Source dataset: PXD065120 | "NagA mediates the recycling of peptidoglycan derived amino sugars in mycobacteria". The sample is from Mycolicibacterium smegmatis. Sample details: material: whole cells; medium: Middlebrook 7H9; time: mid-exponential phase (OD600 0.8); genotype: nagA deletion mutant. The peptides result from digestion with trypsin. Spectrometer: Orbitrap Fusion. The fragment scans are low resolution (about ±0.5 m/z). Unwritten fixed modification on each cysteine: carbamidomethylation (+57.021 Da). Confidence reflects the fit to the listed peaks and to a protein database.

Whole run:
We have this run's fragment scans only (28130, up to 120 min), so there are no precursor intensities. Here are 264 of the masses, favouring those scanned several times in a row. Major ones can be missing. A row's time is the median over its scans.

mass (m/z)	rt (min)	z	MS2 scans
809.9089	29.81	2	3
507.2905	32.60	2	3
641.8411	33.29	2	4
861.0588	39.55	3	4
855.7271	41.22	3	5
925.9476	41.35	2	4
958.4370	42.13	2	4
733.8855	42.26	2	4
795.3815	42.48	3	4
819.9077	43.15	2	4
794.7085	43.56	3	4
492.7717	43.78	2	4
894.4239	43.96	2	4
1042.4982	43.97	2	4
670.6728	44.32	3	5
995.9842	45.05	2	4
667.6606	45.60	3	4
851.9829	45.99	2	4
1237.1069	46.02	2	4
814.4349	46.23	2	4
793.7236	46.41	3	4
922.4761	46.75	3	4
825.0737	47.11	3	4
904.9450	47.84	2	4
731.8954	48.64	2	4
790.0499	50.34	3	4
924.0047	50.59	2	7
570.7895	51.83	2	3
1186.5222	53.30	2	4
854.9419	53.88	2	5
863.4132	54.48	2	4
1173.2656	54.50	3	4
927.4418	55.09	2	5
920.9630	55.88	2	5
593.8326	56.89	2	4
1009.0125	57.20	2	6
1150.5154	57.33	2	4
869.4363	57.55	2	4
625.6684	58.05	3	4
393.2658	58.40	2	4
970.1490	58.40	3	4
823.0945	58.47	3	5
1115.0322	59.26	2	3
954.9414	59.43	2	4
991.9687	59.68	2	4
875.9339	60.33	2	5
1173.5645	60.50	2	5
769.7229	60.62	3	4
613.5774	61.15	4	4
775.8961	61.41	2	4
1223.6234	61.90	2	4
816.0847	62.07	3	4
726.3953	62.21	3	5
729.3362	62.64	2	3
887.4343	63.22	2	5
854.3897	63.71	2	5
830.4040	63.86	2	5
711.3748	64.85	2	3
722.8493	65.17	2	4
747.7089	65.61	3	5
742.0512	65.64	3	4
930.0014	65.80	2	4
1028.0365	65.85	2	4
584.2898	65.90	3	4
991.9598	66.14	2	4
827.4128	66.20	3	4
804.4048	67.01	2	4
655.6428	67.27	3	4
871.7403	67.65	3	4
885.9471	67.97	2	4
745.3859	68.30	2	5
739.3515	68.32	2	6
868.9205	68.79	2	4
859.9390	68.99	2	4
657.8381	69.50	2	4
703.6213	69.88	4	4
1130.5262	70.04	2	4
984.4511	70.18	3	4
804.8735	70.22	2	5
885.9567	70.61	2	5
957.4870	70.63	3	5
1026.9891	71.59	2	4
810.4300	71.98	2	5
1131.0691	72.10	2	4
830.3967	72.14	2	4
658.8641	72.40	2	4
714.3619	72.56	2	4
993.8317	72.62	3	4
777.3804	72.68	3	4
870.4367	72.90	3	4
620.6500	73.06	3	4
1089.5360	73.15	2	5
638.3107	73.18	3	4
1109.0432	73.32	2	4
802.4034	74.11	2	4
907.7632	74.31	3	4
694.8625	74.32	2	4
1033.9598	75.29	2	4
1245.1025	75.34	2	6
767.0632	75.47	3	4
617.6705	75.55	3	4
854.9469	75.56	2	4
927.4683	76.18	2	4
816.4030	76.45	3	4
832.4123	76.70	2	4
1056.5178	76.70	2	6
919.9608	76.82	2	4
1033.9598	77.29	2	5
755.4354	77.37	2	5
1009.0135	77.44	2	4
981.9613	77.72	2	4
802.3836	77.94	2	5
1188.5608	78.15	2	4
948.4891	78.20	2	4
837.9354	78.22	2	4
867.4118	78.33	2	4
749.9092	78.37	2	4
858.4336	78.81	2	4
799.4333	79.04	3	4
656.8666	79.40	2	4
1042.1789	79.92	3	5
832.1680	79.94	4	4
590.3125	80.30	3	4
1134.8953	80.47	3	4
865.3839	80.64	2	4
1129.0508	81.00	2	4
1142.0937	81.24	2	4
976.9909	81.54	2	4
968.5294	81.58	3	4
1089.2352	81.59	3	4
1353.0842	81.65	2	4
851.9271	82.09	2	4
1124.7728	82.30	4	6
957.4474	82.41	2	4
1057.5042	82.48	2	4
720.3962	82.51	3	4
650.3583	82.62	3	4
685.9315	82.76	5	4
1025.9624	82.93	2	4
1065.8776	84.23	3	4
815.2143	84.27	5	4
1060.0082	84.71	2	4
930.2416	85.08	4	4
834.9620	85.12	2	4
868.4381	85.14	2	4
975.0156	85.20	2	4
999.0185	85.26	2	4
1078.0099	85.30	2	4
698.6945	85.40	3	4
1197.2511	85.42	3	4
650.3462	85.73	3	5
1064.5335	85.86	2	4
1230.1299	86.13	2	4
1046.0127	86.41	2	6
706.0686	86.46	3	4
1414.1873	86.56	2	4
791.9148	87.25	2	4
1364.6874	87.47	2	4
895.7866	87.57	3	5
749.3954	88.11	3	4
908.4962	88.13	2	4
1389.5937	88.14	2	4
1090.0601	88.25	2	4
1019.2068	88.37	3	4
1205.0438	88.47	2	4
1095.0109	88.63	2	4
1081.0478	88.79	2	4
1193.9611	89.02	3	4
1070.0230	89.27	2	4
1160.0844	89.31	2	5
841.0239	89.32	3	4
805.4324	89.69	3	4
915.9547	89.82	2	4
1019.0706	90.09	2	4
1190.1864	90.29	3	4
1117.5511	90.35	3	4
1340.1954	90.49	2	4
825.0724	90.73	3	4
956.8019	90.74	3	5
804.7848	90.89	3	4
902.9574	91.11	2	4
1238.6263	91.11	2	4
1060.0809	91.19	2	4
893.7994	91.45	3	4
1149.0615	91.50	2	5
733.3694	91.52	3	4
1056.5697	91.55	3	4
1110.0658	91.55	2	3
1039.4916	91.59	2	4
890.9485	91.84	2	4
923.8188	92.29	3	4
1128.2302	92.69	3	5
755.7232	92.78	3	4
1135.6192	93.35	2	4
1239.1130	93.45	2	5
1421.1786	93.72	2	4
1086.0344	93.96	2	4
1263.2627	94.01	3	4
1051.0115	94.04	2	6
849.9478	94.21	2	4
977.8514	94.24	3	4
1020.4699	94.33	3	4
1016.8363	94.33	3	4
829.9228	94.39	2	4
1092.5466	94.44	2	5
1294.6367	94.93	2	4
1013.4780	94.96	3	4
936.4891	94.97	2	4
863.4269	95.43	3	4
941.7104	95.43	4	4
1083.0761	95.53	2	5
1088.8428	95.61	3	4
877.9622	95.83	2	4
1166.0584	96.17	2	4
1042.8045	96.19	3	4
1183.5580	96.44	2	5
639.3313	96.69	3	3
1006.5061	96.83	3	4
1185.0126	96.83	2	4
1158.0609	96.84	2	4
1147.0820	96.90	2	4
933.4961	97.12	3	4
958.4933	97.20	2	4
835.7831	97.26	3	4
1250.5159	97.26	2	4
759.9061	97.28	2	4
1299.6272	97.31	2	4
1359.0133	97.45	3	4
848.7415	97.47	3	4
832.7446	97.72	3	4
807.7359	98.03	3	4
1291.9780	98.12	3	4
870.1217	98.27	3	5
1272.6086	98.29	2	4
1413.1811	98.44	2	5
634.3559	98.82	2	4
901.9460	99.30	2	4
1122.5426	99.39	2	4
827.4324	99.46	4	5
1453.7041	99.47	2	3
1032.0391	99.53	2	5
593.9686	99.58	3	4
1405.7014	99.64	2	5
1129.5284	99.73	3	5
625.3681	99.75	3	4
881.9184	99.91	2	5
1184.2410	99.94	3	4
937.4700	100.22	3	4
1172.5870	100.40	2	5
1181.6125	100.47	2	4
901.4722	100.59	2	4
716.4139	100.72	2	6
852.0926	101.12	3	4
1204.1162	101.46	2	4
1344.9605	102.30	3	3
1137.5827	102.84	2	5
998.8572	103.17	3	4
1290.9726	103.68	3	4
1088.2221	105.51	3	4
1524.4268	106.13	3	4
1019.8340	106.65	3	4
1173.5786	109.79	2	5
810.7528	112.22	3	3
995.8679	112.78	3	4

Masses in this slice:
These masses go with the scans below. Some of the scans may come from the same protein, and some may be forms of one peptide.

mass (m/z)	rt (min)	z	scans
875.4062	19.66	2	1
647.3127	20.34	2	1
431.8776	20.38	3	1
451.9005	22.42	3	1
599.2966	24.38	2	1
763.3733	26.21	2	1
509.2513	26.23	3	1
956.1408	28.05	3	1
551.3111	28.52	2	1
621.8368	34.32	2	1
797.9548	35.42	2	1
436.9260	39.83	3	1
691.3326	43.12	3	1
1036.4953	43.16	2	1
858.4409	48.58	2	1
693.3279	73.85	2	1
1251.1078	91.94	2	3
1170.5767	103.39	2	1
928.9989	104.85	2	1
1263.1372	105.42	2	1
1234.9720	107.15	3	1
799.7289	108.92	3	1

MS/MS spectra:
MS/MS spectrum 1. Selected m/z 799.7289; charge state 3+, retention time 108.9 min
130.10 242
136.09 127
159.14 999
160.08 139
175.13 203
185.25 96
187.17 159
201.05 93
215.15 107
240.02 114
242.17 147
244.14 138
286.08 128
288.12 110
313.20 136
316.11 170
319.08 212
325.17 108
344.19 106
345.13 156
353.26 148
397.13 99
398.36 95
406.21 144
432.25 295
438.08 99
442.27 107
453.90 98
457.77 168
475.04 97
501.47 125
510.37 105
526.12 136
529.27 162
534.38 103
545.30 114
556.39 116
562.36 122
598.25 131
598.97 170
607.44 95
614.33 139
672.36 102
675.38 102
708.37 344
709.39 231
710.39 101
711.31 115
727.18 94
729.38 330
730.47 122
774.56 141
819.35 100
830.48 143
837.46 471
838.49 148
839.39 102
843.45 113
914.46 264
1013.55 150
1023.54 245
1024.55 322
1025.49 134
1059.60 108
Best candidate: TGTTAEALQLDSWWEYLSGIR
How sure: probable
Close rivals: nothing close
Labelled peaks: y1 at 175.13, y2 at 288.12, y3 at 345.13, y5 at 545.30, y6 at 708.37, y7 at 837.46, y8 at 1023.54, b3-H2O at 242.17, b7-H2O at 614.33, y4 or b5 at 432.25, immonium Y at 136.09, immonium W at 159.14, y7 M+1 at 838.49

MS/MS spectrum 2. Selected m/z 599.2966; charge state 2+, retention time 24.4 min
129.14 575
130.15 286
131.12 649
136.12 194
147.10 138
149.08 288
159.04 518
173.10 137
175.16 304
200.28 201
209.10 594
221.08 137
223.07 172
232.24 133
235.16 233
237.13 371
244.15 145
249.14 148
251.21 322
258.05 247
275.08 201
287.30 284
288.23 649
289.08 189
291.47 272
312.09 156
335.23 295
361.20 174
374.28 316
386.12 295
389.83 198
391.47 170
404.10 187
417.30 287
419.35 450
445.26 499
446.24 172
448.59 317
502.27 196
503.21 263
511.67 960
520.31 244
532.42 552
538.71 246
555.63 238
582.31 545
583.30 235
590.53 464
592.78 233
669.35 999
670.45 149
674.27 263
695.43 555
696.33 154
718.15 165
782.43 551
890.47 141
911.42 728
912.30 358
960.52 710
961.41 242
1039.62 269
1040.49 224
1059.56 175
Best candidate: SAQELHDELR
How sure: secure
Close rivals: nothing close
Labelled peaks: y1 at 175.16, y2 at 288.23, y3 at 417.30, y4 at 532.42, y5 at 669.35, y5++ at 335.23, y6 at 782.43, y7 at 911.42, y8 at 1039.62, y8++ at 520.31, b2 at 159.04, b3 at 287.30, a2 at 131.12, parent-H2O++ at 590.53, y5 M+1 at 670.45, y7 M+1 at 912.30, y8 M+1 at 1040.49

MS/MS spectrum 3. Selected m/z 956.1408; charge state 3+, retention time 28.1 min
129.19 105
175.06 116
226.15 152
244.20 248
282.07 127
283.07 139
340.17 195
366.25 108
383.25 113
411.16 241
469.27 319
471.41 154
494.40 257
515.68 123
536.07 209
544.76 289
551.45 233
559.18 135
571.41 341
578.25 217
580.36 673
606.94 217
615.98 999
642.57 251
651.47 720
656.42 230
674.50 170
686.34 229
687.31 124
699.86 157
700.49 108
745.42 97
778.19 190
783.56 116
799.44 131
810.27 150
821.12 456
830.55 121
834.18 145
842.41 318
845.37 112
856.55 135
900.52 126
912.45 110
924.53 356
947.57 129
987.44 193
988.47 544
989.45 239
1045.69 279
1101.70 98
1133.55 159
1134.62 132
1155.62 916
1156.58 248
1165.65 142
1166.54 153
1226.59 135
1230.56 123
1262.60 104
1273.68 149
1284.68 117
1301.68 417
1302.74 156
Best candidate: (ac)-SAPTTRPPHTAAAPANGAPASTSDQPQPK
How sure: secure
Close rivals: nothing close
Labelled peaks: y2 at 244.20, y4 at 469.27, y7 at 799.44, y8 at 900.52, y11 at 1155.62, y12 at 1226.59, b6 at 656.42, b10++ at 544.76, b12 at 1230.56, b12++ at 615.98, b13 at 1301.68, b13++ at 651.47, b17++ at 821.12, b18++ at 856.55, b18+++ at 571.41, y2-H2O at 226.15, b13-NH3 at 1284.68, a13 at 1273.68, b9++ or y9++ at 494.40, b11++ or y5-NH3 at 580.36, y13++ or b13-H2O++ at 642.57, y16++ or b16-H2O++ at 783.56, y9 or b9 at 987.44, y11 M+1 at 1156.58, b13 M+1 at 1302.74

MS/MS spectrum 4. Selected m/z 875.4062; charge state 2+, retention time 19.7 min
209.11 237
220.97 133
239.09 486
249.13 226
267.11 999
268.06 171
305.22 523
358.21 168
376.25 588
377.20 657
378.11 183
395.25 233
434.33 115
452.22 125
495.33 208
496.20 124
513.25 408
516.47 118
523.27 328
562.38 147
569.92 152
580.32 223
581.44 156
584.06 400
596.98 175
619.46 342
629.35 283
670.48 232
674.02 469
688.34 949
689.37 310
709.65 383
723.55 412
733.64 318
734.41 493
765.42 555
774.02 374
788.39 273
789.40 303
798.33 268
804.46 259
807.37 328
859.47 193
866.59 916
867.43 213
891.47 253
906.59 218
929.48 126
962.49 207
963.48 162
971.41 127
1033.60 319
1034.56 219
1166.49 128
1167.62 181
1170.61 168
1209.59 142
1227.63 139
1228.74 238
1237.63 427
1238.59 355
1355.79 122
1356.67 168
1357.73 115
Best candidate: HEQGAGHAASGYAHATGK
How sure: secure
Close rivals: nothing close
Labelled peaks: y3 at 305.22, y4 at 376.25, y5 at 513.25, y8 at 804.46, y9 at 891.47, y10 at 962.49, y11 at 1033.60, y12 at 1170.61, y13 at 1227.63, y15 at 1355.79, y17++ at 807.37, b2 at 267.11, b3 at 395.25, b4 at 452.22, b5 at 523.27, b6 at 580.32, b8 at 788.39, b9 at 859.47, b12 at 1166.49, b13 at 1237.63, b13++ at 619.46, b15++ at 723.55, b16++ at 774.02, y4-H2O at 358.21, b2-H2O at 249.13, b3-H2O at 377.20, b4-H2O at 434.33, b6-H2O at 562.38, b10-NH3 at 929.48, b14-H2O at 1356.67, a2 at 239.09, y5-H2O or a5 at 495.33, y13-H2O or a13 at 1209.59, parent-H2O++ at 866.59, y10 M+1 at 963.48, y11 M+1 at 1034.56, b13 M+1 at 1238.59, b14-H2O M+1 at 1357.73

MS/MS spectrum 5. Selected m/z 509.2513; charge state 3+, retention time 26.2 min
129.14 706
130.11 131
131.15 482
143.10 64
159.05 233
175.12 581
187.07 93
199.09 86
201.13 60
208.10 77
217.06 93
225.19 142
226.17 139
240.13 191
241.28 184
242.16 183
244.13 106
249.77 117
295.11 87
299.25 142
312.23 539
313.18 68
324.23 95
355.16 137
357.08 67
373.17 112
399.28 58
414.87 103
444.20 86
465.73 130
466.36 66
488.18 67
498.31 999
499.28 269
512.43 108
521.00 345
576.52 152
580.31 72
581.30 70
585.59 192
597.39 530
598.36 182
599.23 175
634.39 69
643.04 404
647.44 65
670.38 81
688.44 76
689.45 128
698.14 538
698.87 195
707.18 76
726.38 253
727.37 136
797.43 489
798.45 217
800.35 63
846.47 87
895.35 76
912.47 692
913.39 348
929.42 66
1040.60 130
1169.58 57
Best candidate: LQDEKDAEVWHR
How sure: secure
Close rivals: nothing close
Labelled peaks: y1 at 175.12, y2 at 312.23, y3 at 498.31, y3++ at 249.77, y4 at 597.39, y5 at 726.38, y6 at 797.43, y6++ at 399.28, y7 at 912.47, y8 at 1040.60, y8++ at 521.00, y9 at 1169.58, y9++ at 585.59, y10++ at 643.04, y11++ at 707.18, b3 at 357.08, b7 at 800.35, b8 at 929.42, y2-NH3 at 295.11, y4-NH3 at 580.31, y7-NH3 at 895.35, y9-H2O++ at 576.52, b2-NH3 at 225.19, immonium W at 159.05, y3 M+1 at 499.28, y4 M+1 at 598.36, y5 M+1 at 727.37, y6 M+1 at 798.45, y7 M+1 at 913.39

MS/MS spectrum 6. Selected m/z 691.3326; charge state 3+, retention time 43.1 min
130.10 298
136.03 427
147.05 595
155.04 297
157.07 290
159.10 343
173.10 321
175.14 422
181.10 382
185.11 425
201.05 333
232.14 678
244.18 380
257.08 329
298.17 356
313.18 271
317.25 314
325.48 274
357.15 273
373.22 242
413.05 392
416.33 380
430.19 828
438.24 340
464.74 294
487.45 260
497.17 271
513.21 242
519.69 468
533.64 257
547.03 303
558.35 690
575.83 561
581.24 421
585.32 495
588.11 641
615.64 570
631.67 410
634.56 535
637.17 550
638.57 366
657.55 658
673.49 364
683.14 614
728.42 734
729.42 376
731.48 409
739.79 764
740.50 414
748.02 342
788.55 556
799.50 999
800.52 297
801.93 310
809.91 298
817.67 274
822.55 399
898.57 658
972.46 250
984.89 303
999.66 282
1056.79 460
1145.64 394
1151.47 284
Best candidate: QNM(ox)GM(ox)PGMHGTVAAVAALQR
How sure: uncertain
Close rivals: QNM(ox)GMPGM(ox)HGTVAAVAALQR [outside chance]; QNMGM(ox)PGM(ox)HGTVAAVAALQR [outside chance]
Localization is not certain.
Labelled peaks for the first candidate: y1 at 175.14, y3 at 416.33, y4 at 487.45, y5 at 558.35, y6 at 657.55, y7 at 728.42, y8 at 799.50, y9 at 898.57, y10 at 999.66, y15++ at 739.79, y19++ at 972.46, b12++ at 637.17, y1-H2O at 157.07, b3-NH3 at 373.22, y7 M+1 at 729.42, y8 M+1 at 800.52

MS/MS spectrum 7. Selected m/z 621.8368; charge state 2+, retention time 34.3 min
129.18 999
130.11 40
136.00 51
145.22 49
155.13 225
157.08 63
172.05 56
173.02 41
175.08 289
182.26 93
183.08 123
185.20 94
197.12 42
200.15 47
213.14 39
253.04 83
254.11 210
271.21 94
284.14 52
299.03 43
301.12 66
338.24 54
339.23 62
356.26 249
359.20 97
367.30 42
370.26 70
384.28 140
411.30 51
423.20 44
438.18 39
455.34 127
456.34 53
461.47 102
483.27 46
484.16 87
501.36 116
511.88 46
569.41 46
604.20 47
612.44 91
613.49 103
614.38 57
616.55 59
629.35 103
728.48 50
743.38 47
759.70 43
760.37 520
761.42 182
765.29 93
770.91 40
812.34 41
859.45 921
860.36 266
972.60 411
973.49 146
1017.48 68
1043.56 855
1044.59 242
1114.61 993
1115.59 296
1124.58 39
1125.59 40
Best candidate: KAAIVMQYYR
How sure: secure
Close rivals: nothing close
Labelled peaks: y1 at 175.08, y2 at 338.24, y3 at 501.36, y4 at 629.35, y5 at 760.37, y6 at 859.45, y7 at 972.60, y8 at 1043.56, y9 at 1114.61, b2 at 200.15, b3 at 271.21, b4 at 384.28, b6 at 614.38, y1-H2O at 157.08, y3-NH3 at 484.16, y5-NH3 at 743.38, b2-H2O at 182.26, b2-NH3 at 183.08, b3-NH3 at 254.11, b4-NH3 at 367.30, a4 at 356.26, a5 at 455.34, immonium Y at 136.00, y5 M+1 at 761.42, y6 M+1 at 860.36, y7 M+1 at 973.49, y8 M+1 at 1044.59, y9 M+1 at 1115.59

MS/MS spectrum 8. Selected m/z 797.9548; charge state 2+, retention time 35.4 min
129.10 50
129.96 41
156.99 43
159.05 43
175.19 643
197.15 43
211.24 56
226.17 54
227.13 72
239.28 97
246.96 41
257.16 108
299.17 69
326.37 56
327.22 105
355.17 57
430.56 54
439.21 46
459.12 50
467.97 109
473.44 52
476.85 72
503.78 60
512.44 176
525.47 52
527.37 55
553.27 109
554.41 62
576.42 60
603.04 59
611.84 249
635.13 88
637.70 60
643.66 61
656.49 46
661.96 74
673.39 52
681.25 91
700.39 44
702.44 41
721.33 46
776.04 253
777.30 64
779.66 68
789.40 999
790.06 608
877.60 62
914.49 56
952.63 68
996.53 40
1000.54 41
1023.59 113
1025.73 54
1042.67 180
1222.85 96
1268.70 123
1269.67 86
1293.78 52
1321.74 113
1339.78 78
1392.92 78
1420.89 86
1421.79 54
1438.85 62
Best candidate: RVAPEQLTGAQAVVR
How sure: secure
Close rivals: nothing close
Labelled peaks: y1 at 175.19, y7 at 700.39, y9 at 914.49, y10 at 1042.67, y12 at 1268.70, y12++ at 635.13, y13 at 1339.78, y14 at 1438.85, b3 at 327.22, b5 at 553.27, b6 at 681.25, b9 at 952.63, b10 at 1023.59, b10++ at 512.44, b12 at 1222.85, b12++ at 611.84, b13 at 1321.74, b14 at 1420.89, y2-NH3 at 257.16, y3-H2O at 355.17, b2-NH3 at 239.28, b8-H2O at 877.60, b9-H2O++ at 467.97, a1 at 129.10, a3 at 299.17, a5 at 525.47, a13 at 1293.78, a14 at 1392.92, parent-H2O++ at 789.40, y12 M+1 at 1269.67

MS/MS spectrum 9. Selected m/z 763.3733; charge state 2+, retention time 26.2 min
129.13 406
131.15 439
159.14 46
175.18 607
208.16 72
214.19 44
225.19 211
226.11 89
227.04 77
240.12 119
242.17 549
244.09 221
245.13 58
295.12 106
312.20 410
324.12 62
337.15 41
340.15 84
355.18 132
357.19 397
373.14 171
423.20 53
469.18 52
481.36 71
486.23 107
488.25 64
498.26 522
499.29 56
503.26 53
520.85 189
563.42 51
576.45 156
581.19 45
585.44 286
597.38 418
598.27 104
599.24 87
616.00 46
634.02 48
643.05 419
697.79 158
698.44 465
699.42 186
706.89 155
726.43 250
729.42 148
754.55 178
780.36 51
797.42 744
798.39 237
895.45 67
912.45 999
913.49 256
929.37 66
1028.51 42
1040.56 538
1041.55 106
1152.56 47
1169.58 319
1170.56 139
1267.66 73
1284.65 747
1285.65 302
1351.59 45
The same neutral mass as scan 5, at another charge and at about the same time. Shared peaks include that scan's y6, y7, y8, y8++, y9, y9++, y10++ and y11++.
Best candidate: LQDEKDAEVWHR
How sure: secure
Close rivals: nothing close
Labelled peaks: y1 at 175.18, y2 at 312.20, y3 at 498.26, y4 at 597.38, y5 at 726.43, y6 at 797.42, y7 at 912.45, y8 at 1040.56, y8++ at 520.85, y9 at 1169.58, y9++ at 585.44, y10 at 1284.65, y10++ at 643.05, y11++ at 706.89, b2 at 242.17, b3 at 357.19, b4 at 486.23, b6 at 729.42, b8 at 929.37, b9 at 1028.51, b11 at 1351.59, y2-NH3 at 295.12, y3-NH3 at 481.36, y6-NH3 at 780.36, y7-NH3 at 895.45, y9-NH3 at 1152.56, y9-H2O++ at 576.45, y10-NH3 at 1267.66, b2-NH3 at 225.19, b3-NH3 at 340.15, b4-NH3 at 469.18, a2 at 214.19, parent-H2O++ at 754.55, immonium W at 159.14, y3 M+1 at 499.29, y4 M+1 at 598.27, y6 M+1 at 798.39, y7 M+1 at 913.49, y8 M+1 at 1041.55, y9 M+1 at 1170.56, y10 M+1 at 1285.65

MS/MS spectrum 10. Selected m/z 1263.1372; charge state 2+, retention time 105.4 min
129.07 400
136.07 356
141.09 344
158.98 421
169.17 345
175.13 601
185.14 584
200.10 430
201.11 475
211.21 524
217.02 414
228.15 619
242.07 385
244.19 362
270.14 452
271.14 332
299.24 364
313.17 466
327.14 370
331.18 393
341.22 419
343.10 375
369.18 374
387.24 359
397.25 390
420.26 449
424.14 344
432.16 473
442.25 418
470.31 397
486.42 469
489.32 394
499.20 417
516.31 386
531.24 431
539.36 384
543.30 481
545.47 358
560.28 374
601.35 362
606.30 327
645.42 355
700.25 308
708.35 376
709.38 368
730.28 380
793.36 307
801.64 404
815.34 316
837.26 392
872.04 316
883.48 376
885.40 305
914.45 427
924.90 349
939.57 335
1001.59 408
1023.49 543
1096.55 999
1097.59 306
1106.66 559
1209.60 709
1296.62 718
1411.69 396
Relative to scan 1, the neutral mass is about 128.09 Da heavier. The peaks in common include that scan's y1, y5, y6 and y8.
Best candidate: KTGTTAEALQLDSWWEYLSGIR
How sure: secure
Close rivals: nothing close
Labelled peaks: y1 at 175.13, y4 at 432.16, y5 at 545.47, y6 at 708.35, y8 at 1023.49, y9 at 1209.60, y10 at 1296.62, y11 at 1411.69, y14++ at 883.48, b5 at 489.32, b6 at 560.28, b10 at 1001.59, b6-NH3 at 543.30, b11-H2O at 1096.55, y2-H2O or b3-NH3 at 270.14, immonium Y at 136.07, immonium W at 158.98, b11-H2O M+1 at 1097.59

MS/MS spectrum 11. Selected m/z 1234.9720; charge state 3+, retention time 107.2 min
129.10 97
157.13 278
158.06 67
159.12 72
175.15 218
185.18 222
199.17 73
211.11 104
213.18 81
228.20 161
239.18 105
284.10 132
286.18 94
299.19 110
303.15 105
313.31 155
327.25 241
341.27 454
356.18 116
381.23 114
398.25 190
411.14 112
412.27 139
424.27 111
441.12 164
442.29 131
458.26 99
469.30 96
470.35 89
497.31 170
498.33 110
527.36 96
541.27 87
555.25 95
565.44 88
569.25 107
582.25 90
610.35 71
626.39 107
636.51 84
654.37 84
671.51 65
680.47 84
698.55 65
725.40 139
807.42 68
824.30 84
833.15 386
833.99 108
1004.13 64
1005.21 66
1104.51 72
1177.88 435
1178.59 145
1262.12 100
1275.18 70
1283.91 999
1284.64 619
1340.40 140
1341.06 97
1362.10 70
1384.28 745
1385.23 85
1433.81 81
Best candidate: AIVGVGIDLVSIPDFAEQVDRPGTVFAETFTPGER
How sure: secure
Close rivals: nothing close
Labelled peaks: y1 at 175.15, y4 at 458.26, y7 at 807.42, y15++ at 833.15, y18++ at 1004.13, y20++ at 1104.51, y21++ at 1177.88, y23++ at 1283.91, b2 at 185.18, b3 at 284.10, b4 at 341.27, b6 at 497.31, b7 at 610.35, b8 at 725.40, b27++ at 1384.28, y2-H2O at 286.18, y4-NH3 at 441.12, y5-H2O at 541.27, a5 at 412.27, a2 or y1-H2O at 157.13, y24++ or b26-NH3++ at 1340.40

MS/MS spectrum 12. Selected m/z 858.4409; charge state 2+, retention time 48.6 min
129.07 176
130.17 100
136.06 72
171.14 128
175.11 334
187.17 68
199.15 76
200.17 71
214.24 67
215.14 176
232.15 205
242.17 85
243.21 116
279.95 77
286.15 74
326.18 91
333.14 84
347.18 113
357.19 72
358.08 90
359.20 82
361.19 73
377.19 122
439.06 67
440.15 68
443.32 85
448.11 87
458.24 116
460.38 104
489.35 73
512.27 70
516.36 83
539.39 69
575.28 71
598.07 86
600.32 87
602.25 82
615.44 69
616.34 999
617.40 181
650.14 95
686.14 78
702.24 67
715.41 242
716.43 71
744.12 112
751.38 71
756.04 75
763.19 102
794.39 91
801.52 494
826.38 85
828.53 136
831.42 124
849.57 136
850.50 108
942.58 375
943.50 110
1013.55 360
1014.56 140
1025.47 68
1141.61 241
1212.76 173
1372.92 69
Best candidate: EITCAQANLVPATATR
How sure: secure
Close rivals: nothing close
Labelled peaks: y1 at 175.11, y3 at 347.18, y4 at 448.11, y6 at 616.34, y7 at 715.41, y8 at 828.53, y9 at 942.58, y10 at 1013.55, y11 at 1141.61, y12 at 1212.76, y15++ at 794.39, b2 at 243.21, b5 at 575.28, y12-H2O++ at 598.07, b3-H2O at 326.18, b6-NH3 at 686.14, a2 at 215.14, parent-H2O++ at 849.57, y6 M+1 at 617.40, y7 M+1 at 716.43, y9 M+1 at 943.50, y10 M+1 at 1014.56

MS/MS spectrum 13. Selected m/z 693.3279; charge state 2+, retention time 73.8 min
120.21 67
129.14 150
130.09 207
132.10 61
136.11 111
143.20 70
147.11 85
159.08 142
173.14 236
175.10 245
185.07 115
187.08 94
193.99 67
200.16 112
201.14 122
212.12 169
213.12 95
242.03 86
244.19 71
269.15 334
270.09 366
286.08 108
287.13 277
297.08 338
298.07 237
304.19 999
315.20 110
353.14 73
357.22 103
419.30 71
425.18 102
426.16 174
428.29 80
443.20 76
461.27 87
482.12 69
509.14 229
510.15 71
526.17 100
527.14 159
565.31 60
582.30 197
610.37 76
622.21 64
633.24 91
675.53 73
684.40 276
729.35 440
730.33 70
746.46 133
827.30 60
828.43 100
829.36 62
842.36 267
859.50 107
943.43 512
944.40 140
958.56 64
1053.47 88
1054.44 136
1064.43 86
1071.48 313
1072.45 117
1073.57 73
Best candidate: QWQTLFYDER
How sure: secure
Close rivals: nothing close
Labelled peaks: y1 at 175.10, y2 at 304.19, y3 at 419.30, y4 at 582.30, y5 at 729.35, y6 at 842.36, y7 at 943.43, y8 at 1071.48, b2 at 315.20, b3 at 443.20, y2-H2O at 286.08, y4-NH3 at 565.31, y8-H2O at 1053.47, b2-H2O at 297.08, b3-H2O at 425.18, b3-NH3 at 426.16, b4-H2O at 526.17, b4-NH3 at 527.14, b8-H2O at 1064.43, a2 or y2-NH3 at 287.13, y8-NH3 or a8 at 1054.44, parent-H2O++ at 684.40, immonium F at 120.21, immonium Y at 136.11, immonium W at 159.08, y5 M+1 at 730.33, y7 M+1 at 944.40, y8 M+1 at 1072.45

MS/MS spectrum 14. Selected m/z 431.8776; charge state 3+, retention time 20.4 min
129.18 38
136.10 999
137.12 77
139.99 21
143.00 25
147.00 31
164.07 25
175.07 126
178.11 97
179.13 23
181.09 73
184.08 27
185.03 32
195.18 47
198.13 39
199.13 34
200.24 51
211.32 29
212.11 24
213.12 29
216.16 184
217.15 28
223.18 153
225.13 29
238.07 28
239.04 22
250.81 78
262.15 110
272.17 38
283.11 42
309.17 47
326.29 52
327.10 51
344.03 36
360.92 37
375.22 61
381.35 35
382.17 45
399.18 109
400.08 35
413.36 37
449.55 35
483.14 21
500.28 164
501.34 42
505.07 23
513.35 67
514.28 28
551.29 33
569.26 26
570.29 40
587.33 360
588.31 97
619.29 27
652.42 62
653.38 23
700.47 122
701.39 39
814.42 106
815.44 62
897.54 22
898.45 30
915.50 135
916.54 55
Best candidate: YSQTNLSTHSR
How sure: secure
Close rivals: nothing close
Labelled peaks: y1 at 175.07, y2 at 262.15, y3 at 399.18, y4 at 500.28, y5 at 587.33, y6 at 700.47, y7 at 814.42, y8 at 915.50, y3-NH3 at 382.17, a2 at 223.18, immonium Y at 136.10, y3 M+1 at 400.08, y4 M+1 at 501.34, y5 M+1 at 588.31, y6 M+1 at 701.39, y7 M+1 at 815.44, y8 M+1 at 916.54

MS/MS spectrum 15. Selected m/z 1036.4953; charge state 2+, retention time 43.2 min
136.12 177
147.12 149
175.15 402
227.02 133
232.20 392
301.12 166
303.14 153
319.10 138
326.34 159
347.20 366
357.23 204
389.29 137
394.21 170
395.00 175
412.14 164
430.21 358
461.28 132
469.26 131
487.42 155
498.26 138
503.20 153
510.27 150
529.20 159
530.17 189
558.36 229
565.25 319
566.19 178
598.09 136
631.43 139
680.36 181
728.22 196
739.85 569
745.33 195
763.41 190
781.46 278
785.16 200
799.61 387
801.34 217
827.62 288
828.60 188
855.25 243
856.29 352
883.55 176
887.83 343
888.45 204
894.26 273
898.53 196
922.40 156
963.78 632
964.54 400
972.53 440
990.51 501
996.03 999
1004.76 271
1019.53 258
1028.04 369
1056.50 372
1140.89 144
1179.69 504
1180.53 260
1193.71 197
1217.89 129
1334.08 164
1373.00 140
Best candidate: QNM(ox)GM(ox)PGMHGTVAAVAALQR
How sure: probable
Close rivals: QNM(ox)GMPGM(ox)HGTVAAVAALQR [outside chance]; QNMGM(ox)PGM(ox)HGTVAAVAALQR [outside chance]
Localization is not certain.
Labelled peaks for the first candidate: y1 at 175.15, y2 at 303.14, y4 at 487.42, y5 at 558.36, y7 at 728.22, y8 at 799.61, y9 at 898.53, y11 at 1056.50, y12 at 1193.71, y15++ at 739.85, y19++ at 972.53, y4-H2O at 469.26, y8-H2O at 781.46, b4-NH3 at 430.21

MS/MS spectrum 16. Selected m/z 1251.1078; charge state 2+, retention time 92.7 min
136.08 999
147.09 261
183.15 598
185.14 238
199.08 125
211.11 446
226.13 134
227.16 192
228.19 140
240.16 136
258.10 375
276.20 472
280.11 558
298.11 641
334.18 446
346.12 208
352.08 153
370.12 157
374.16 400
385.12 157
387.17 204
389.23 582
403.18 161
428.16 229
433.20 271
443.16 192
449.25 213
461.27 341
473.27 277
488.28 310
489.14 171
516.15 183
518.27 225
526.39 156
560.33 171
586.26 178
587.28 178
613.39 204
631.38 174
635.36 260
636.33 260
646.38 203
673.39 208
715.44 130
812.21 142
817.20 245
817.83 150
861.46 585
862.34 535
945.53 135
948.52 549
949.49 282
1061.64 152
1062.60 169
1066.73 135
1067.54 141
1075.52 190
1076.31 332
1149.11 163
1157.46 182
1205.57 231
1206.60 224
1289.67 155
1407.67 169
Best candidate: STYPLSYGPQSDGSLSPEFVIEK
How sure: secure
Close rivals: nothing close
Labelled peaks: y1 at 147.09, y2 at 276.20, y3 at 389.23, y4 at 488.28, y5 at 635.36, y7 at 861.46, y8 at 948.52, y9 at 1061.64, y11 at 1205.57, y13 at 1407.67, y15++ at 817.20, y20++ at 1075.52, b3 at 352.08, b4 at 449.25, y2-H2O at 258.10, b3-H2O at 334.18, b6-H2O at 631.38, immonium Y at 136.08, y8 M+1 at 949.49

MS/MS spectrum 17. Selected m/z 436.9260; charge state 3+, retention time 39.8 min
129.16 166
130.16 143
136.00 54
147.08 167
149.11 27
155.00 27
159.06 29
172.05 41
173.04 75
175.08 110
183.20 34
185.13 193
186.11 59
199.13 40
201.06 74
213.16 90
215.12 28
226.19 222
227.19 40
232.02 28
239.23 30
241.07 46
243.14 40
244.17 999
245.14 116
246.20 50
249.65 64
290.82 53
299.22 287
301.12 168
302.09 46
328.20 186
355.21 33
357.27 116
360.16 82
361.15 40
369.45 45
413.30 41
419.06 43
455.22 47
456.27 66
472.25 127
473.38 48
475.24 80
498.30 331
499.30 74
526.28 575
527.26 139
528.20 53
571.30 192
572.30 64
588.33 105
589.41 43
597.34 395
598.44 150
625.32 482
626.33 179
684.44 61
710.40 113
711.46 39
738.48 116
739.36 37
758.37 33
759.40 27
Best candidate: SGRPGAVLVDIPK
How sure: secure
Close rivals: nothing close
Labelled peaks: y1 at 147.08, y2 at 244.17, y3 at 357.27, y4 at 472.25, y5 at 571.30, y6 at 684.44, y9++ at 456.27, b3 at 301.12, b6 at 526.28, b7 at 625.32, b8 at 738.48, y1-H2O at 129.16, y2-H2O at 226.19, y4 M+1 at 473.38, b6 M+1 at 527.26, y5 M+1 at 572.30, b7 M+1 at 626.33, b8 M+1 at 739.36

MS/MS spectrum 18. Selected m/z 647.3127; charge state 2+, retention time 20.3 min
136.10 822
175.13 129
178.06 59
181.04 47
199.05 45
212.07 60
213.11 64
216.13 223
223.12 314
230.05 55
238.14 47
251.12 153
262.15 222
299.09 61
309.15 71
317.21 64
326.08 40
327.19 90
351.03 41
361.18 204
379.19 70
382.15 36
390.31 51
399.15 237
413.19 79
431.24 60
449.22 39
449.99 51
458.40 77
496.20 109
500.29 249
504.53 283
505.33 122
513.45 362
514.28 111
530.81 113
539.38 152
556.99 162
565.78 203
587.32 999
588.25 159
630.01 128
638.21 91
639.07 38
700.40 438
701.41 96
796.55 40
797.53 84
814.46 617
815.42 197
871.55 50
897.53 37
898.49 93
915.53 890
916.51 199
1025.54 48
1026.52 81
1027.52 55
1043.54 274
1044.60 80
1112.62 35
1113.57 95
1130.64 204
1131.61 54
The same neutral mass as scan 14, at another charge and at about the same time. Shared peaks include scan 14's y1, y2, y3, y4, y5, y6, y7 and y8.
Best candidate: YSQTNLSTHSR
How sure: secure
Close rivals: nothing close
Labelled peaks: y1 at 175.13, y2 at 262.15, y3 at 399.15, y4 at 500.29, y5 at 587.32, y6 at 700.40, y7 at 814.46, y8 at 915.53, y8++ at 458.40, y9 at 1043.54, y10 at 1130.64, y10++ at 565.78, b2 at 251.12, b3 at 379.19, y3-NH3 at 382.15, y7-H2O at 796.55, y8-H2O at 897.53, y8-NH3 at 898.49, y8-H2O++ at 449.22, y9-H2O at 1025.54, y9-NH3 at 1026.52, y9-H2O++ at 513.45, y10-H2O at 1112.62, y10-NH3 at 1113.57, y10-H2O++ at 556.99, b3-H2O at 361.18, a2 at 223.12, parent-H2O++ at 638.21, y5 M+1 at 588.25, y6 M+1 at 701.41, y7 M+1 at 815.42, y8 M+1 at 916.51, y9-NH3 M+1 at 1027.52, y9 M+1 at 1044.60, y10 M+1 at 1131.61

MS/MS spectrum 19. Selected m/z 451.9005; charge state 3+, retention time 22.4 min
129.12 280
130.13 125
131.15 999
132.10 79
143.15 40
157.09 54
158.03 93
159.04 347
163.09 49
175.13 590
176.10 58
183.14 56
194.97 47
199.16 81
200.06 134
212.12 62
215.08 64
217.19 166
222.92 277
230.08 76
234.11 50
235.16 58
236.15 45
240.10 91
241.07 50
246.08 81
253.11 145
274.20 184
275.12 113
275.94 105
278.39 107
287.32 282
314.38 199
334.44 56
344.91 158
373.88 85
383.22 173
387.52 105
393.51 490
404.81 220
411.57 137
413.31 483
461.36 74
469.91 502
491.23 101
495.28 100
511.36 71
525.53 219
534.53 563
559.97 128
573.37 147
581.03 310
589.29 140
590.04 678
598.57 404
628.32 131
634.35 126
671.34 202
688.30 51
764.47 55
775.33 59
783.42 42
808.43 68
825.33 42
Against scan 2, this peptide measures about 156.10 Da heavier. The peaks in common include scan 2's b2 and y1. Moved by the same mass, divided by the ion's charge: that scan's y3 to 573.37 (y4 here), y4 to 688.30 (y5 here), y5 to 825.33 (y6 here), y5++ to 413.31 (y6++ here), y8++ to 598.57 (y9++ here).
Best candidate: SAQELHDELRR
How sure: secure
Close rivals: nothing close
Labelled peaks: y1 at 175.13, y3++ at 222.92, y4 at 573.37, y5 at 688.30, y5++ at 344.91, y6 at 825.33, y6++ at 413.31, y7++ at 469.91, y8++ at 534.53, y9++ at 598.57, b2 at 159.04, y1-NH3 at 158.03, y6-NH3 at 808.43, b5-H2O at 511.36, a2 at 131.15, b3 or y4++ at 287.32

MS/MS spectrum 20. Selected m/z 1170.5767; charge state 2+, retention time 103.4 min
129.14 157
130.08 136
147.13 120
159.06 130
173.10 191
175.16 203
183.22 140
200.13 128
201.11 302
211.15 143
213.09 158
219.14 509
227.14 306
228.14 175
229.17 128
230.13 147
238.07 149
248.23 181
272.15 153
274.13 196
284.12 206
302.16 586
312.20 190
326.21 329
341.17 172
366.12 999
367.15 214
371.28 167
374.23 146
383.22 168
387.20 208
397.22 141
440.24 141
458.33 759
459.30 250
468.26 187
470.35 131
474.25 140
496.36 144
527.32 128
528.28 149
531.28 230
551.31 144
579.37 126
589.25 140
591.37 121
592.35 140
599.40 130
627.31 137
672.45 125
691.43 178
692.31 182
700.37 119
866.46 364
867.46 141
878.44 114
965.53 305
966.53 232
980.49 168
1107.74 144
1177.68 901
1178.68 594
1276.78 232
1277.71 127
Best candidate: SLIGTDAFQEADITGMTMPITK
How sure: probable
Close rivals: nothing close
Labelled peaks: y1 at 147.13, y2 at 248.23, y4 at 458.33, y5 at 589.25, y8 at 878.44, b2 at 201.11, b4 at 371.28, y1-H2O at 129.14, y2-H2O at 230.13, y4-H2O at 440.24, y6-H2O at 672.45, b2-H2O at 183.22, a2 at 173.10, y4 M+1 at 459.30

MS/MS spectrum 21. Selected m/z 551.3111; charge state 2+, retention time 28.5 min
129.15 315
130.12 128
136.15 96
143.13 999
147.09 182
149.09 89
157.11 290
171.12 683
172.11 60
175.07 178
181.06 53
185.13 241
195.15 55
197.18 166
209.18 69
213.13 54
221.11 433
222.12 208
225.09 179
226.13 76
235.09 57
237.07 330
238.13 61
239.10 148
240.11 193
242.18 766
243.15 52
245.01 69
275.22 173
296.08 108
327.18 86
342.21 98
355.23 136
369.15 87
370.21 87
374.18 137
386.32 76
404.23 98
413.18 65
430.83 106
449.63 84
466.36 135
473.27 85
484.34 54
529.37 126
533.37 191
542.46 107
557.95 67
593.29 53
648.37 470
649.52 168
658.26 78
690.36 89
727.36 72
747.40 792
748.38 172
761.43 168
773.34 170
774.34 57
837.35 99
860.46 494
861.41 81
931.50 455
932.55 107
Best candidate: GLALVDEEKK
How sure: secure
Close rivals: nothing close
Labelled peaks: y1 at 147.09, y2 at 275.22, y3 at 404.23, y4 at 533.37, y5 at 648.37, y6 at 747.40, y6++ at 374.18, y7 at 860.46, y7++ at 430.83, y8 at 931.50, y8++ at 466.36, b2 at 171.12, b3 at 242.18, b4 at 355.23, y1-H2O at 129.15, y3-H2O at 386.32, a2 at 143.13, a4 at 327.18, parent-H2O++ at 542.46, y5 M+1 at 649.52, y6 M+1 at 748.38, y7 M+1 at 861.41, y8 M+1 at 932.55

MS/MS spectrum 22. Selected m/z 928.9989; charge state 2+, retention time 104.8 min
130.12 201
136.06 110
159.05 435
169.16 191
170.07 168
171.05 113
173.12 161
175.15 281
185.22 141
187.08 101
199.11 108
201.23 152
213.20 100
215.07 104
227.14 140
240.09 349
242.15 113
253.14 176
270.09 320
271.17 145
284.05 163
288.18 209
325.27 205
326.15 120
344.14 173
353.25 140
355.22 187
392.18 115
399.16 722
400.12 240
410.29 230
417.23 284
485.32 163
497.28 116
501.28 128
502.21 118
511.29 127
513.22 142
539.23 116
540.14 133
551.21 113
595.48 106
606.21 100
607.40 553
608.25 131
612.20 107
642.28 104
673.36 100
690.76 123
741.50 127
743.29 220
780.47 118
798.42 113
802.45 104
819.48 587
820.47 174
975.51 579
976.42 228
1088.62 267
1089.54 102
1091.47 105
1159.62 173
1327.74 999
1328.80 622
Best candidate: WTELPAALGVPDALTFR
How sure: secure
Close rivals: nothing close
Labelled peaks: y1 at 175.15, y5 at 607.40, y7 at 819.48, y9 at 975.51, y10 at 1088.62, y11 at 1159.62, y13 at 1327.74, b2 at 288.18, b3 at 417.23, y7-NH3 at 802.45, b2-H2O at 270.09, b3-H2O at 399.16, a7 at 741.50, b3-H2O M+1 at 400.12, y5 M+1 at 608.25, y7 M+1 at 820.47, y9 M+1 at 976.42, y10 M+1 at 1089.54, y13 M+1 at 1328.80

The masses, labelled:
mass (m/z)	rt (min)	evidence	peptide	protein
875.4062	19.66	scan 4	HEQGAGHAASGYAHATGK	ilvB
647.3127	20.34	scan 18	YSQTNLSTHSR	ilvB
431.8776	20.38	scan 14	YSQTNLSTHSR	ilvB
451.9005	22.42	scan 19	SAQELHDELRR	Ferric uptake regulation protein (A0R0S1)
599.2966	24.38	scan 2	SAQELHDELR	Ferric uptake regulation protein (A0R0S1)
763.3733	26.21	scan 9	LQDEKDAEVWHR	nrdF2
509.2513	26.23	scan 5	LQDEKDAEVWHR	nrdF2
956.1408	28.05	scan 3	(ac)-SAPTTRPPHTAAAPANGAPASTSDQPQPK	ilvB
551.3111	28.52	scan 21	GLALVDEEKK	nrdF2
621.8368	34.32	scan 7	KAAIVMQYYR	nrdF2
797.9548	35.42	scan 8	RVAPEQLTGAQAVVR	ilvB
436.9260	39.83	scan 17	SGRPGAVLVDIPK	ilvB
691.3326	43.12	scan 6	QNM(ox)GM(ox)PGMHGTVAAVAALQR (site uncertain)	ilvB
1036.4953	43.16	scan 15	QNM(ox)GM(ox)PGMHGTVAAVAALQR (site uncertain)	ilvB
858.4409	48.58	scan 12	EITCAQANLVPATATR	kdc
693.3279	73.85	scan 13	QWQTLFYDER	ilvB
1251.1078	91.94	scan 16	STYPLSYGPQSDGSLSPEFVIEK	ilvB
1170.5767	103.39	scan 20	SLIGTDAFQEADITGMTMPITK	ilvB
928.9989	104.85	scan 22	WTELPAALGVPDALTFR	kdc
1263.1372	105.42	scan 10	KTGTTAEALQLDSWWEYLSGIR	ilvB
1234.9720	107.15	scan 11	AIVGVGIDLVSIPDFAEQVDRPGTVFAETFTPGER	acpS
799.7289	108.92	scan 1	TGTTAEALQLDSWWEYLSGIR	ilvB

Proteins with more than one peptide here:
- Scans 1, 3, 4, 6, 8, 10, 13, 14, 15, 16, 17, 18 and 20: 11 peptides of Acetolactate synthase (ilvB, I7FZV4). These scans cover residues 2-45, 83-100, 139-160, 184-196, 284-303, 368-412 and 515-535 of its 618 residues.
- Scans 2 and 19: 2 peptides of Ferric uptake regulation protein (MSMEG_4487, A0R0S1). These scans cover residues 26-36 of its 136 residues.
- Scans 5, 7, 9 and 21: 3 peptides of Ribonucleoside-diphosphate reductase subunit beta (nrdF2, I7FIW0). These scans cover residues 19-30, 139-148 and 211-220 of its 324 residues.
- Scans 12 and 22: 2 peptides of Alpha-keto-acid decarboxylase (kdc, A0R480). These scans cover residues 133-148 and 489-505 of its 555 residues.